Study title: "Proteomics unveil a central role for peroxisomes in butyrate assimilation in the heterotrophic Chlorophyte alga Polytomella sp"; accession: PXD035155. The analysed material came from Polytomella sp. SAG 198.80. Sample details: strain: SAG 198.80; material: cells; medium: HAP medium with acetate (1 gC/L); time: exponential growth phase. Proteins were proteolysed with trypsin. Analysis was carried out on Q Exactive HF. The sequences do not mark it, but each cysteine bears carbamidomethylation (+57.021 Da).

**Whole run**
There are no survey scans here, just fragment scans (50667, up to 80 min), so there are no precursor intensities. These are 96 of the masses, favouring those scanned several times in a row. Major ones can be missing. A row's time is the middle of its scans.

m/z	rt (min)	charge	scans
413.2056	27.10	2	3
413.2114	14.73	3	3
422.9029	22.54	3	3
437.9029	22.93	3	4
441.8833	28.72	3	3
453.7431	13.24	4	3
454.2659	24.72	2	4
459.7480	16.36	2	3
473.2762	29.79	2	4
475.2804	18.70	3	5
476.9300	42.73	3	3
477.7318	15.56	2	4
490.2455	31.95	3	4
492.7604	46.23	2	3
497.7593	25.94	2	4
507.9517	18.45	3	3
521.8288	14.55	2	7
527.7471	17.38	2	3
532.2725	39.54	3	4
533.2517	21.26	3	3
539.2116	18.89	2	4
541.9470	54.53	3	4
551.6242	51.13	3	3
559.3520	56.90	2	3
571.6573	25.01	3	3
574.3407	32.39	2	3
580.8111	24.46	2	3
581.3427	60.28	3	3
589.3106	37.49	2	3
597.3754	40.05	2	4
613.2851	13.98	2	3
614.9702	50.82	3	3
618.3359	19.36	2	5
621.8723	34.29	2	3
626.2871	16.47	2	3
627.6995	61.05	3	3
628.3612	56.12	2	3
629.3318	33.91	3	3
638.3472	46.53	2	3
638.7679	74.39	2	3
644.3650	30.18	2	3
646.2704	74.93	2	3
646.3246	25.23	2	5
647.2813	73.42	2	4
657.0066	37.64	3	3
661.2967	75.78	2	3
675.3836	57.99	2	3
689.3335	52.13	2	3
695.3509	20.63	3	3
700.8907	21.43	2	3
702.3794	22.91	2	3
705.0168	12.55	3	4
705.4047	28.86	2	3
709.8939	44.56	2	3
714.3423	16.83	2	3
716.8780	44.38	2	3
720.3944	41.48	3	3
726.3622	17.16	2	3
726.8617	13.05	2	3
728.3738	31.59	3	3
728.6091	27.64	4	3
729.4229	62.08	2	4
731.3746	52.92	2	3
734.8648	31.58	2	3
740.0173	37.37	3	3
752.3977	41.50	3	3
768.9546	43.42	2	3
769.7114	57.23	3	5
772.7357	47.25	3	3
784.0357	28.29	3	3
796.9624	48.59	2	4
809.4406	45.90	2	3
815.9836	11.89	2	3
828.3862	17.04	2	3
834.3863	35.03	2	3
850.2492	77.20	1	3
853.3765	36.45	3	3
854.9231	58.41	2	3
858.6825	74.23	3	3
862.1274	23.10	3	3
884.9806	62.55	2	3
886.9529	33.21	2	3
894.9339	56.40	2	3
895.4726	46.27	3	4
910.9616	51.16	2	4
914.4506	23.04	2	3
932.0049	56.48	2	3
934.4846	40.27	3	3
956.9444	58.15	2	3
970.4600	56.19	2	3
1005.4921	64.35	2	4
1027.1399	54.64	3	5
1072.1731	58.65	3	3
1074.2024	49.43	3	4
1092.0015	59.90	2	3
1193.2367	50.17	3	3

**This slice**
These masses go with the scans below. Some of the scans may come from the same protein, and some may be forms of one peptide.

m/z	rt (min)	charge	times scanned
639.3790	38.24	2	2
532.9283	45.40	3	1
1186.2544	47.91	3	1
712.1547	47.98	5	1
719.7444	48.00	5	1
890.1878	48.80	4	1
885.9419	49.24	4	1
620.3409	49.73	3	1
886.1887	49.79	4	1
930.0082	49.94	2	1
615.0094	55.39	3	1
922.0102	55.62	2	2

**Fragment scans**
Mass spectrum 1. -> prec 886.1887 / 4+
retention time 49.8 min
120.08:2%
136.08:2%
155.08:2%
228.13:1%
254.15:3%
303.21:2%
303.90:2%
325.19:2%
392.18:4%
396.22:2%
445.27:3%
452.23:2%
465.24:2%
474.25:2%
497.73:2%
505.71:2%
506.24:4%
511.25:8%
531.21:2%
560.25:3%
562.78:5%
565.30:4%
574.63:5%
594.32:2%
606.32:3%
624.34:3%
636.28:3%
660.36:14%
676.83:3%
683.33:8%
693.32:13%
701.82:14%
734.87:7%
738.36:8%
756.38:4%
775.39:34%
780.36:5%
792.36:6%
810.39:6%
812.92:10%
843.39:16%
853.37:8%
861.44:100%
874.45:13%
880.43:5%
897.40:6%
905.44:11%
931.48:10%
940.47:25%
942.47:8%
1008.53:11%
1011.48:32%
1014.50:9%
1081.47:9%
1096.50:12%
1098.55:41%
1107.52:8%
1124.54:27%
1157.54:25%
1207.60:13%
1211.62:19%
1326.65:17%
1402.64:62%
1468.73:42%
Identified fragments: {"120.08": "immonium F", "136.08": "immonium Y", "155.08": "int(PG)", "228.13": "int(QV)", "254.15": "int(PGV)", "325.19": "int(PGVA)", "392.18": "int(LYD)", "396.22": "int(PGVAA)", "445.27": "y4", "452.23": "int(QVSH)", "497.73": "b9-NH3(2+)", "506.24": "b9(2+)", "511.25": "int(PGVAAD)", "560.25": "b5", "562.78": "b10(2+)", "574.63": "y17(3+)", "606.32": "y11(2+)", "660.36": "y6", "693.32": "b12-NH3(2+)", "701.82": "b12(2+)", "734.87": "y14(2+)", "775.39": "y7", "812.92": "y16(2+)", "861.44": "y17(2+)", "874.45": "y8", "931.48": "y19-H2O(2+)", "940.47": "y19(2+)", "1011.48": "b9", "1098.55": "y10", "1107.52": "b10-NH3", "1124.54": "b10", "1157.54": "b22-NH3(2+)", "1211.62": "y11", "1326.65": "y12", "1402.64": "b12", "1468.73": "y14"}
Suggested sequence: MNSQVSHLNLYDLFGTPGVAADISHVN(+0.98)TNAQVK (0.85) or MNSQVSHLNLYDLFGTPGVAADISHVNTN(+0.98)AQVK (0.05)
Localization is not certain.
Source protein: Malate dehydrogenase (PPAR00522_LOCUS17819, A0A6U0Y689, Polytomella parva)

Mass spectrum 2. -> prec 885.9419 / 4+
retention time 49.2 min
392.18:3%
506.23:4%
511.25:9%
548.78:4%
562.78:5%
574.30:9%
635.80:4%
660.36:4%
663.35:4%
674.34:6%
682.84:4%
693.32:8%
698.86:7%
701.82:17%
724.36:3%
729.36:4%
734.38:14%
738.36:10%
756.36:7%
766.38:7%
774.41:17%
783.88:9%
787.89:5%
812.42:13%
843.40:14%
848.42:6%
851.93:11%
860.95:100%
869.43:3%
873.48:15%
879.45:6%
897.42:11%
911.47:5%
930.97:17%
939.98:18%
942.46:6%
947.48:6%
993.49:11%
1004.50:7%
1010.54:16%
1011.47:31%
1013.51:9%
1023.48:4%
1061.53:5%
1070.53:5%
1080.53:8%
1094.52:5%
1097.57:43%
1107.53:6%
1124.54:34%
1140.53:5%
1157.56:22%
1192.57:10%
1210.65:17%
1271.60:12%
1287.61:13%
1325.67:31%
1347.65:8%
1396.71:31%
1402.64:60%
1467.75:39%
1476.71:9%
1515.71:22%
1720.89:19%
Compared with scan 1, this peptide measures about 0.99 Da lighter. The peaks in common include that scan's b9, b9(2+), b10, b10(2+), b12, b12(2+) and y6. Moved by the same mass: scan 1's y7 to 774.41, y8 to 873.48, y10 to 1097.57, y11 to 1210.65, y12 to 1325.67.
Identified fragments: {"392.18": "int(LYD)", "506.23": "b9(2+)", "511.25": "int(PGVAAD)", "562.78": "b10(2+)", "574.30": "y17(3+)", "635.80": "b11-NH3(2+)", "660.36": "y6", "663.35": "y12(2+)", "698.86": "y13(2+)", "701.82": "b12(2+)", "734.38": "y14(2+)", "774.41": "y7", "812.42": "y16(2+)", "860.95": "y17(2+)", "869.43": "a8", "873.48": "y8", "897.42": "b8", "911.47": "y18(2+)", "930.97": "y19-H2O(2+)", "939.98": "y19(2+)", "1004.50": "y20-H2O(2+)", "1010.54": "y9", "1011.47": "b9", "1013.51": "y20(2+)", "1097.57": "y10", "1107.53": "b10-NH3", "1124.54": "b10", "1210.65": "y11", "1287.61": "b11", "1325.67": "y12", "1396.71": "y13", "1402.64": "b12", "1467.75": "y14", "1515.71": "b13", "1720.89": "y17"}
Suggested sequence: MNSQVSHLNLYDLFGTPGVAADISHVNTNAQVK (0.99)
Source protein: Malate dehydrogenase (PPAR00522_LOCUS17819, A0A6U0Y689, Polytomella parva)

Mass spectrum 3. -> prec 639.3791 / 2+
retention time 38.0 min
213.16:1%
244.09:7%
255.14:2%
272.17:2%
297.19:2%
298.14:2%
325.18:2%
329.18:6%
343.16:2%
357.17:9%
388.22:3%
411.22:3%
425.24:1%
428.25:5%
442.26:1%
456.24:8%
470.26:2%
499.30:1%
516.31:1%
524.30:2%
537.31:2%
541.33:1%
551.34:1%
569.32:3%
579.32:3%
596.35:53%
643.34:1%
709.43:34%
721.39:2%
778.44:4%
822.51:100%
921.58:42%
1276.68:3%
Identified fragments: {"213.16": "int(LV)", "244.09": "b3", "255.14": "y2-NH3", "272.17": "y2", "325.18": "int(PAGV)", "329.18": "a4", "357.17": "b4", "428.25": "a5", "456.24": "b5", "499.30": "y5", "541.33": "a6", "569.32": "b6", "579.32": "y6-NH3", "596.35": "y6", "709.43": "y7", "822.51": "y8", "921.58": "y9"}
Suggested sequence: GADLVIIPAGVPR (0.99)
Source protein: Malate dehydrogenase (PPAR00522_LOCUS17819, A0A6U0Y689, Polytomella parva)

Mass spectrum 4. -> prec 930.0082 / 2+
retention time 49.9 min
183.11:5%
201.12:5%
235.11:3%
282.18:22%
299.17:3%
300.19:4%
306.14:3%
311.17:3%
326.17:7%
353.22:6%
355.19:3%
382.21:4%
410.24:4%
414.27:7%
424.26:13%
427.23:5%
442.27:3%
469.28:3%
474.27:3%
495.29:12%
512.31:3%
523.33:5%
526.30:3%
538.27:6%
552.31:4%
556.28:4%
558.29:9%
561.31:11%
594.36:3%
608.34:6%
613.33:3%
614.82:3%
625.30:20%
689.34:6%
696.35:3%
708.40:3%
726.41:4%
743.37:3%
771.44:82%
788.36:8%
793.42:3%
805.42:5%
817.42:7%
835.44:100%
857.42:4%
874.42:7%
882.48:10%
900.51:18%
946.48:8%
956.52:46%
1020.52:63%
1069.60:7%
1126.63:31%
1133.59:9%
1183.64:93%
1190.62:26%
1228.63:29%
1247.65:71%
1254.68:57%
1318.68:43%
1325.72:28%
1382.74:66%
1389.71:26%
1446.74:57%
Identified fragments: {"183.11": "b2-H2O", "201.12": "b2", "282.18": "b3-H2O", "299.17": "int(IGQ)", "300.19": "b3", "474.27": "y4-CH4SO", "523.33": "b6-H2O", "538.27": "y4", "558.29": "y10-H2O(2+)", "561.31": "y5-CH4SO", "594.36": "b7-H2O", "625.30": "y5", "689.34": "int(PLSMLM(+15.99))", "708.40": "b9-H2O", "726.41": "b9", "771.44": "y7-CH4SO", "817.42": "y7-H2O", "835.44": "y7", "946.48": "y8-NH3", "956.52": "y9-CH4SO", "1020.52": "y9", "1069.60": "y10-CH4SO", "1126.63": "y11-CH4SO", "1133.59": "y10", "1183.64": "y12-CH4SO", "1190.62": "y11", "1247.65": "y12", "1254.68": "y13-CH4SO", "1318.68": "y13", "1325.72": "y14-CH4SO", "1382.74": "y15-CH4SO", "1389.71": "y14", "1446.74": "y15"}
Suggested sequence: VTVLGAAGGIGQPLSMLM(+15.99)K (0.50) or VTVLGAAGGIGQPLSM(+15.99)LMK (0.50)
Localization is not certain.
Source protein: Malate dehydrogenase (PPAR00522_LOCUS17819, A0A6U0Y689, Polytomella parva)

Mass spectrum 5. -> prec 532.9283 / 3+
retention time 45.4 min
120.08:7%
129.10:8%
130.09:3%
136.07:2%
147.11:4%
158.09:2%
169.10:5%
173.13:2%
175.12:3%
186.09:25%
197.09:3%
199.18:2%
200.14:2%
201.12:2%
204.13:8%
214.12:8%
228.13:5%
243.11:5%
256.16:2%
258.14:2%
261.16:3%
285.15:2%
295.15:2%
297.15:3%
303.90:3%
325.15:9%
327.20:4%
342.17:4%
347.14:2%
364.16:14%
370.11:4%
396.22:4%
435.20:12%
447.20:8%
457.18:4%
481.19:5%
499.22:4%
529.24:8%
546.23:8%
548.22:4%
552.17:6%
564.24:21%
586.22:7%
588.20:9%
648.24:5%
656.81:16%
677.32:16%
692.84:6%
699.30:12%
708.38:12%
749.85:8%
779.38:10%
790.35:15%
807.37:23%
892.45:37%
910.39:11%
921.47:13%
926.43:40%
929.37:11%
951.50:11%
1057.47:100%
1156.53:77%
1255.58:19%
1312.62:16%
Identified fragments: {"129.10": "y1-H2O", "130.09": "y1-NH3", "147.11": "y1", "197.09": "b2-NH3", "200.14": "int(NL-CO)", "204.13": "y2", "214.12": "b2", "228.13": "int(NL)", "243.11": "int(NAG)", "256.16": "int(GVV)", "285.15": "b3", "325.15": "b4-NH3", "327.20": "int(AGVV)", "342.17": "b4", "347.14": "y3-NH3", "364.16": "y3", "435.20": "y4", "529.24": "y9(2+)", "586.22": "y5", "656.81": "y12(2+)", "699.30": "y6", "926.43": "y8", "1057.47": "y9", "1156.53": "y10", "1312.62": "y12"}
Suggested sequence: VNAGVVMNLIEACGK with a sodium ion in place of a proton (+21.982 Da); the site is not settled (0.90)
Source protein: Malate dehydrogenase (PPAR00522_LOCUS17819, A0A6U0Y689, Polytomella parva)

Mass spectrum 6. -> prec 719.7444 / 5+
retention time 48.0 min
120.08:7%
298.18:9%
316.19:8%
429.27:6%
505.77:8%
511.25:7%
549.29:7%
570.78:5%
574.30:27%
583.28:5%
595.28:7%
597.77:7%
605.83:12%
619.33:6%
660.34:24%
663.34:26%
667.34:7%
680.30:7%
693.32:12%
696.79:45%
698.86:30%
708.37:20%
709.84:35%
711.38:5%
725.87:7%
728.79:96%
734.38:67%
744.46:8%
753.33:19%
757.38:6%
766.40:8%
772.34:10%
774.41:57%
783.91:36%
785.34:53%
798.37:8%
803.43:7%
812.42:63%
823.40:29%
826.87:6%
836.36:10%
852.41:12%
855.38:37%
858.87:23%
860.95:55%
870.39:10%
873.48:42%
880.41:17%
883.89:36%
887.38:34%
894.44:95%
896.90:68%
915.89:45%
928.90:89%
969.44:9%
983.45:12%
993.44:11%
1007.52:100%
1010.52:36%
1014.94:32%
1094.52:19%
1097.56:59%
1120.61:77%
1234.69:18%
Against scan 2, the neutral mass is about 53.95 Da heavier. Shared peaks include scan 2's y9, y10, y12(2+), y13(2+), y14(2+), y16(2+), y17(2+) and y17(3+). Moved by the same mass, divided by the ion's charge: scan 2's b12(2+) to 728.79.
Identified fragments: {"120.08": "immonium F", "505.77": "y9(2+)", "549.29": "y10(2+)", "570.78": "b10(2+)", "574.30": "y17(3+)", "605.83": "y11(2+)", "663.34": "y12(2+)", "698.86": "y13(2+)", "725.87": "y14-NH3(2+)", "728.79": "b12(2+)", "734.38": "y14(2+)", "757.38": "y7-NH3", "774.41": "y7", "783.91": "y15(2+)", "785.34": "b13(2+)", "803.43": "y16-H2O(2+)", "812.42": "y16(2+)", "858.87": "b14(2+)", "860.95": "y17(2+)", "873.48": "y8", "887.38": "b15(2+)", "928.90": "b16-H2O(2+)", "1010.52": "y9", "1014.94": "b18(2+)", "1097.56": "y10"}
Suggested sequence: M(+15.99)NSQVSHLNLYDLFGTPGVAADISHVNTNAQVK and a potassium ion in place of a proton (+37.956 Da), position not fixed by the fragments (0.90)
Source protein: Malate dehydrogenase (PPAR00522_LOCUS17819, A0A6U0Y689, Polytomella parva)

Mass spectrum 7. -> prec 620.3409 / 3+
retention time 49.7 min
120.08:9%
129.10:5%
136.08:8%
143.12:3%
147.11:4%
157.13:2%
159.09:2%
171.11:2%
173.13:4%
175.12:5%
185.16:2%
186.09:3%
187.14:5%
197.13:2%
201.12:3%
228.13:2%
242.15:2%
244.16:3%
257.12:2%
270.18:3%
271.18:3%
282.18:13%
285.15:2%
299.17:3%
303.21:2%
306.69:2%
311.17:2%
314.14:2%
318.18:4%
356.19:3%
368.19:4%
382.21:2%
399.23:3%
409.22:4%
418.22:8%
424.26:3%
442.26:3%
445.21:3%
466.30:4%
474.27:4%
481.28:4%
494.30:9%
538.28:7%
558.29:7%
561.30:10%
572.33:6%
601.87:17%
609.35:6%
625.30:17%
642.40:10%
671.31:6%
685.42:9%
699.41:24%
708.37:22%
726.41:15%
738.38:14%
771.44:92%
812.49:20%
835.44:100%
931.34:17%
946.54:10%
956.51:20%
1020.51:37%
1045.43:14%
Identified fragments: {"129.10": "y1-H2O", "147.11": "y1", "173.13": "a2", "186.09": "int(AGG)", "201.12": "b2", "228.13": "int(GGI)", "242.15": "int(LGA)", "257.12": "int(GAAG)", "270.18": "int(VLG)", "282.18": "b3-H2O", "285.15": "int(GGIG)", "299.17": "int(IGQ)", "356.19": "int(GIGQ)", "409.22": "y7-H2O(2+)", "418.22": "y7(2+)", "474.27": "y4-CH4SO", "538.28": "y4", "558.29": "y10-H2O(2+)", "625.30": "y5", "726.41": "b9", "738.38": "y6", "771.44": "y7-CH4SO", "835.44": "y7", "1020.51": "y9"}
Suggested sequence: VTVLGAAGGIGQPLSMLM(+15.99)K (0.55) or VTVLGAAGGIGQPLSM(+15.99)LMK (0.35)
Localization is not certain.
Source protein: Malate dehydrogenase (PPAR00522_LOCUS17819, A0A6U0Y689, Polytomella parva)

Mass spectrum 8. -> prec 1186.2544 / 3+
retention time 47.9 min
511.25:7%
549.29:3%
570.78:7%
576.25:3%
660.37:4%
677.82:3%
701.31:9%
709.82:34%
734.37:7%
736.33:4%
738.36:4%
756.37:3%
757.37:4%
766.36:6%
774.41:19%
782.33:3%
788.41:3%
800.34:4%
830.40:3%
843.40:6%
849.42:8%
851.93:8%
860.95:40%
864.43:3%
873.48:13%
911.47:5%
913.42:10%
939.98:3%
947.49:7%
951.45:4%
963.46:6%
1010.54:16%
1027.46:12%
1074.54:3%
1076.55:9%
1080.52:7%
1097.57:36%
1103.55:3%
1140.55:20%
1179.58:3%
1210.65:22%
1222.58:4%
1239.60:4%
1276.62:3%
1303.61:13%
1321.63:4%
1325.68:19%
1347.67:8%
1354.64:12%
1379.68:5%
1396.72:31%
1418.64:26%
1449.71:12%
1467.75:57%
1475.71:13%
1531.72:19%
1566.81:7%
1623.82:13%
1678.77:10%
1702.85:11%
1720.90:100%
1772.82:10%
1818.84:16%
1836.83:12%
Relative to scan 2, this peptide measures about 16.00 Da heavier. The peaks in common include that scan's y12, y13, y14, y14(2+), y17, y17(2+), y18(2+) and y19(2+). Moved by the same mass, divided by the ion's charge: that scan's b8 to 913.42, b9 to 1027.46, b10 to 1140.55, b10(2+) to 570.78, b11 to 1303.61.
Identified fragments: {"511.25": "int(PGVAAD)", "549.29": "y10(2+)", "570.78": "b10(2+)", "576.25": "b5", "660.37": "y6", "701.31": "b12-NH3(2+)", "709.82": "b12(2+)", "734.37": "y14(2+)", "736.33": "b7-CH4SO", "757.37": "b13-H2O(2+)", "766.36": "b13(2+)", "774.41": "y7", "782.33": "b7-H2O", "800.34": "b7", "849.42": "b8-CH4SO", "860.95": "y17(2+)", "873.48": "y8", "911.47": "y18(2+)", "913.42": "b8", "939.98": "y19(2+)", "1010.54": "y9", "1027.46": "b9", "1076.55": "b10-CH4SO", "1097.57": "y10", "1140.55": "b10", "1210.65": "y11", "1303.61": "b11", "1325.68": "y12", "1354.64": "b12-CH4SO", "1379.68": "y13-NH3", "1396.72": "y13", "1418.64": "b12", "1467.75": "y14", "1531.72": "b13", "1566.81": "y15", "1623.82": "y16", "1678.77": "b14", "1720.90": "y17", "1818.84": "b16-H2O", "1836.83": "b16"}
Suggested sequence: M(+15.99)NSQVSHLNLYDLFGTPGVAADISHVNTNAQVK (0.99)
Source protein: Malate dehydrogenase (PPAR00522_LOCUS17819, A0A6U0Y689, Polytomella parva)

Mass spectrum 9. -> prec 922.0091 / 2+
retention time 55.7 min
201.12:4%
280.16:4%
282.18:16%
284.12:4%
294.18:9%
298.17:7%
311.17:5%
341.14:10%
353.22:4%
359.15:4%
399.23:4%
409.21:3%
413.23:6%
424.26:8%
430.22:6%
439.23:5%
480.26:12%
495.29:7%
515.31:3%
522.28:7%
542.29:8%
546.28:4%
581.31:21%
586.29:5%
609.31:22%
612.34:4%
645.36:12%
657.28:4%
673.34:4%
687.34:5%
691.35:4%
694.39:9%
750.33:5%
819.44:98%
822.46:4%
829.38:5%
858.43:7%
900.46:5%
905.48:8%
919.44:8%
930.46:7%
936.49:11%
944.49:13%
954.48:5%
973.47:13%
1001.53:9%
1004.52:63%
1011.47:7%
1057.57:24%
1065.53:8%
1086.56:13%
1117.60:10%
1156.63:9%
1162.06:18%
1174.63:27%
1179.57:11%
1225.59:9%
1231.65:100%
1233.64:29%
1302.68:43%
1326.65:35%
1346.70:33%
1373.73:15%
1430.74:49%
Identified fragments: {"201.12": "b2", "280.16": "int(PLS-H2O)", "282.18": "b3-H2O", "298.17": "int(PLS)", "522.28": "y4", "609.31": "y5", "673.34": "int(PLSMLM)", "819.44": "y7", "930.46": "y8-NH3", "1004.52": "y9", "1117.60": "y10", "1156.63": "y11-H2O", "1174.63": "y11", "1231.65": "y12", "1302.68": "y13", "1373.73": "y14", "1430.74": "y15"}
Suggested sequence: VTVLGAAGGIGQPLSMLMK (0.99)
Source protein: Malate dehydrogenase (PPAR00522_LOCUS17819, A0A6U0Y689, Polytomella parva)
Another precursor seems to contribute: VDGSVYEFPVNQTFNENQITWFK (3+), giving y2 294.18, b4 359.15, y3 480.26, y4 581.31, y5 694.39, b7 750.33, y7 936.49, y8 1065.53, y10 1326.65

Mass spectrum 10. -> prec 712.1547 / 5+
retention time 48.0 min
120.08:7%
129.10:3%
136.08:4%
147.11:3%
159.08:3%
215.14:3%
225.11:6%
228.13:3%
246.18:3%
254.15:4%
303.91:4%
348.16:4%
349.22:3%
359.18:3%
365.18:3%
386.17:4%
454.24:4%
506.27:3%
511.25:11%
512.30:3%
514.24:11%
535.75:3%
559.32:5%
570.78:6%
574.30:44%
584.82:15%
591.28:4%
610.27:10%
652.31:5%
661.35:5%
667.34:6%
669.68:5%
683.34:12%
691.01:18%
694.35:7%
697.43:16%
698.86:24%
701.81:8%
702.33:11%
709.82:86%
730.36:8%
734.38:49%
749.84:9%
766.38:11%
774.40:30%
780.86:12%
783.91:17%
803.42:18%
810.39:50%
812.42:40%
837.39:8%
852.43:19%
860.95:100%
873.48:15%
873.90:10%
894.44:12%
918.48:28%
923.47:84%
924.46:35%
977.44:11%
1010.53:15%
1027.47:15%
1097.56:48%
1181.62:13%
The same neutral mass as scan 8, at another charge and at about the same time. Shared peaks include scan 8's b10(2+), b12(2+), y7, y8, y9, y10, y14(2+) and y17(2+).
Identified fragments: {"120.08": "immonium F", "129.10": "y1-H2O", "136.08": "immonium Y", "147.11": "y1", "228.13": "int(QV)", "246.18": "y2", "254.15": "int(PGV)", "511.25": "int(PGVAAD)", "514.24": "b9(2+)", "559.32": "y5", "570.78": "b10(2+)", "574.30": "y17(3+)", "652.31": "b11(2+)", "698.86": "y13(2+)", "709.82": "b12(2+)", "734.38": "y14(2+)", "774.40": "y7", "783.91": "y15(2+)", "803.42": "y16-H2O(2+)", "812.42": "y16(2+)", "852.43": "y17-NH3(2+)", "860.95": "y17(2+)", "873.48": "y8", "1010.53": "y9", "1027.47": "b9", "1097.56": "y10"}
Suggested sequence: M(+15.99)NSQVSHLNLYDLFGTPGVAADISHVNTNAQVK (0.99)
Source protein: Malate dehydrogenase (PPAR00522_LOCUS17819, A0A6U0Y689, Polytomella parva)

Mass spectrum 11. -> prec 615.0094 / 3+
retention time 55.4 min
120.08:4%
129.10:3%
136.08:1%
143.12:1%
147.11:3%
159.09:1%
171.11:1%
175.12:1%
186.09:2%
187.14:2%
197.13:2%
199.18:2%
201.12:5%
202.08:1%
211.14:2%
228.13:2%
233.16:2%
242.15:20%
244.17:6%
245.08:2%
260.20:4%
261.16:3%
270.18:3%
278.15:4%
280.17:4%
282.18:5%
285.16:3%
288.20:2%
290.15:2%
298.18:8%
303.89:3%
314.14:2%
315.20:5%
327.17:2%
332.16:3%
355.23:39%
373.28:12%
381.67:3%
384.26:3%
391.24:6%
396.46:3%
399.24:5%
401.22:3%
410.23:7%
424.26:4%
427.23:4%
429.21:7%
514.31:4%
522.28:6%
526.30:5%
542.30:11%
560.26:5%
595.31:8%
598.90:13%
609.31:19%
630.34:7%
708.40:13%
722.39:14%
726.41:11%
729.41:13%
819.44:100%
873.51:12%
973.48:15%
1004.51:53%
The same neutral mass as scan 9, at another charge and at about the same time. Shared peaks include scan 9's b2, y4, y5, y7 and y9.
Identified fragments: {"129.10": "y1-H2O", "143.12": "int(LG-CO)", "147.11": "y1", "171.11": "int(LG)", "186.09": "int(GQ)", "201.12": "b2", "211.14": "int(PL)", "228.13": "int(GGI)", "242.15": "int(LGA)", "270.18": "int(VLG)", "278.15": "y2", "280.17": "int(PLS-H2O)", "282.18": "b3-H2O", "298.18": "int(PLS)", "332.16": "int(LSM)", "391.24": "y3", "401.22": "y7-H2O(2+)", "410.23": "y7(2+)", "429.21": "int(PLSM)", "522.28": "y4", "542.30": "int(PLSML)", "609.31": "y5", "708.40": "b9-H2O", "722.39": "y6", "726.41": "b9", "819.44": "y7", "1004.51": "y9"}
Suggested sequence: VTVLGAAGGIGQPLSMLMK (0.99)
Source protein: Malate dehydrogenase (PPAR00522_LOCUS17819, A0A6U0Y689, Polytomella parva)

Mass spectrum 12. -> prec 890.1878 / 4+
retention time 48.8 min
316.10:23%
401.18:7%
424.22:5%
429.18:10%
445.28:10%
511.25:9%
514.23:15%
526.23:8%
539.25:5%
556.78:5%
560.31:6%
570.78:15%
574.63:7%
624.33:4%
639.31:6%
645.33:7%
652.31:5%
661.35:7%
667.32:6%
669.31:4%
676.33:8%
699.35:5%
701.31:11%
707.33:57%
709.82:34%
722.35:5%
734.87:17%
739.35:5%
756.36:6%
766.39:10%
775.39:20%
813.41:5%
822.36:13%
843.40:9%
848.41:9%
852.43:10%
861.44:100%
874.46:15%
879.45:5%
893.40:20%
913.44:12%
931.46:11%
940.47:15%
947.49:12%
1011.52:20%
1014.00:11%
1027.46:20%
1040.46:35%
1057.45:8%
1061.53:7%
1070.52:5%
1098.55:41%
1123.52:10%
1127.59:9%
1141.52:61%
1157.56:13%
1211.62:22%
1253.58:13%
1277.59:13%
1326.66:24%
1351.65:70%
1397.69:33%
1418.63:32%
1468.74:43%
Against scan 8, this peptide measures about 0.98 Da heavier. Shared peaks include that scan's b9, b10(2+), b12 and b12(2+). Shifted by that mass: scan 8's y6 to 661.35, y7 to 775.39, y8 to 874.46, y9 to 1011.52, y10 to 1098.55.
Identified fragments: {"445.28": "y4", "511.25": "int(PGVAAD)", "514.23": "b9(2+)", "539.25": "int(YDLF)", "560.31": "y5", "570.78": "b10(2+)", "574.63": "y17(3+)", "652.31": "b11(2+)", "661.35": "y6", "699.35": "y13(2+)", "701.31": "b12-NH3(2+)", "709.82": "b12(2+)", "734.87": "y14(2+)", "775.39": "y7", "852.43": "y17-H2O(2+)", "861.44": "y17(2+)", "874.46": "y8", "931.46": "y19-H2O(2+)", "940.47": "y19(2+)", "1011.52": "y9", "1014.00": "y20(2+)", "1027.46": "b9", "1098.55": "y10", "1123.52": "b10-NH3", "1211.62": "y11", "1326.66": "y12", "1397.69": "y13", "1418.63": "b12", "1468.74": "y14"}
Suggested sequence: M(+15.99)NSQVSHLNLYDLFGTPGVAADISHVNTN(+0.98)AQVK (0.85) or MNSQVSH(+15.99)LNLYDLFGTPGVAADISHVNTN(+0.98)AQVK (0.10)
Localization is not certain.
Source protein: Malate dehydrogenase (PPAR00522_LOCUS17819, A0A6U0Y689, Polytomella parva)

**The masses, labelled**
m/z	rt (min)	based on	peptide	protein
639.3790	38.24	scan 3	GADLVIIPAGVPR	Malate dehydrogenase (A0A6U0Y689)
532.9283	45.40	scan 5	VNAGVVMNLIEACGK and a sodium ion in place of a proton (+21.982 Da), position not fixed by the fragments	Malate dehydrogenase (A0A6U0Y689)
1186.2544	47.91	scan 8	M(+15.99)NSQVSHLNLYDLFGTPGVAADISHVNTNAQVK	Malate dehydrogenase (A0A6U0Y689)
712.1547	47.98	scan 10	M(+15.99)NSQVSHLNLYDLFGTPGVAADISHVNTNAQVK	Malate dehydrogenase (A0A6U0Y689)
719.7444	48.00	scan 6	M(+15.99)NSQVSHLNLYDLFGTPGVAADISHVNTNAQVK + a potassium ion in place of a proton (+37.956 Da) (site open)	Malate dehydrogenase (A0A6U0Y689)
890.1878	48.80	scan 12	M(+15.99)NSQVSHLNLYDLFGTPGVAADISHVNTN(+0.98)AQVK (site uncertain)	Malate dehydrogenase (A0A6U0Y689)
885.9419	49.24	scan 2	MNSQVSHLNLYDLFGTPGVAADISHVNTNAQVK	Malate dehydrogenase (A0A6U0Y689)
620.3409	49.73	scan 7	VTVLGAAGGIGQPLSMLM(+15.99)K (site uncertain)	Malate dehydrogenase (A0A6U0Y689)
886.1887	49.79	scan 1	MNSQVSHLNLYDLFGTPGVAADISHVN(+0.98)TNAQVK (site uncertain)	Malate dehydrogenase (A0A6U0Y689)
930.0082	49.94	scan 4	VTVLGAAGGIGQPLSMLM(+15.99)K (site uncertain)	Malate dehydrogenase (A0A6U0Y689)
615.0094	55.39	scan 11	VTVLGAAGGIGQPLSMLMK	Malate dehydrogenase (A0A6U0Y689)
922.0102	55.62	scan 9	VTVLGAAGGIGQPLSMLMK	Malate dehydrogenase (A0A6U0Y689)

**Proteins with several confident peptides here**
- Scans 1, 2, 3, 4, 5, 6, 7, 8, 9, 10, 11 and 12: 4 peptides of Malate dehydrogenase (PPAR00522_LOCUS17819, A0A6U0Y689, Polytomella parva). These scans cover residues 27-78, 91-103 and 115-129 of its 335 residues.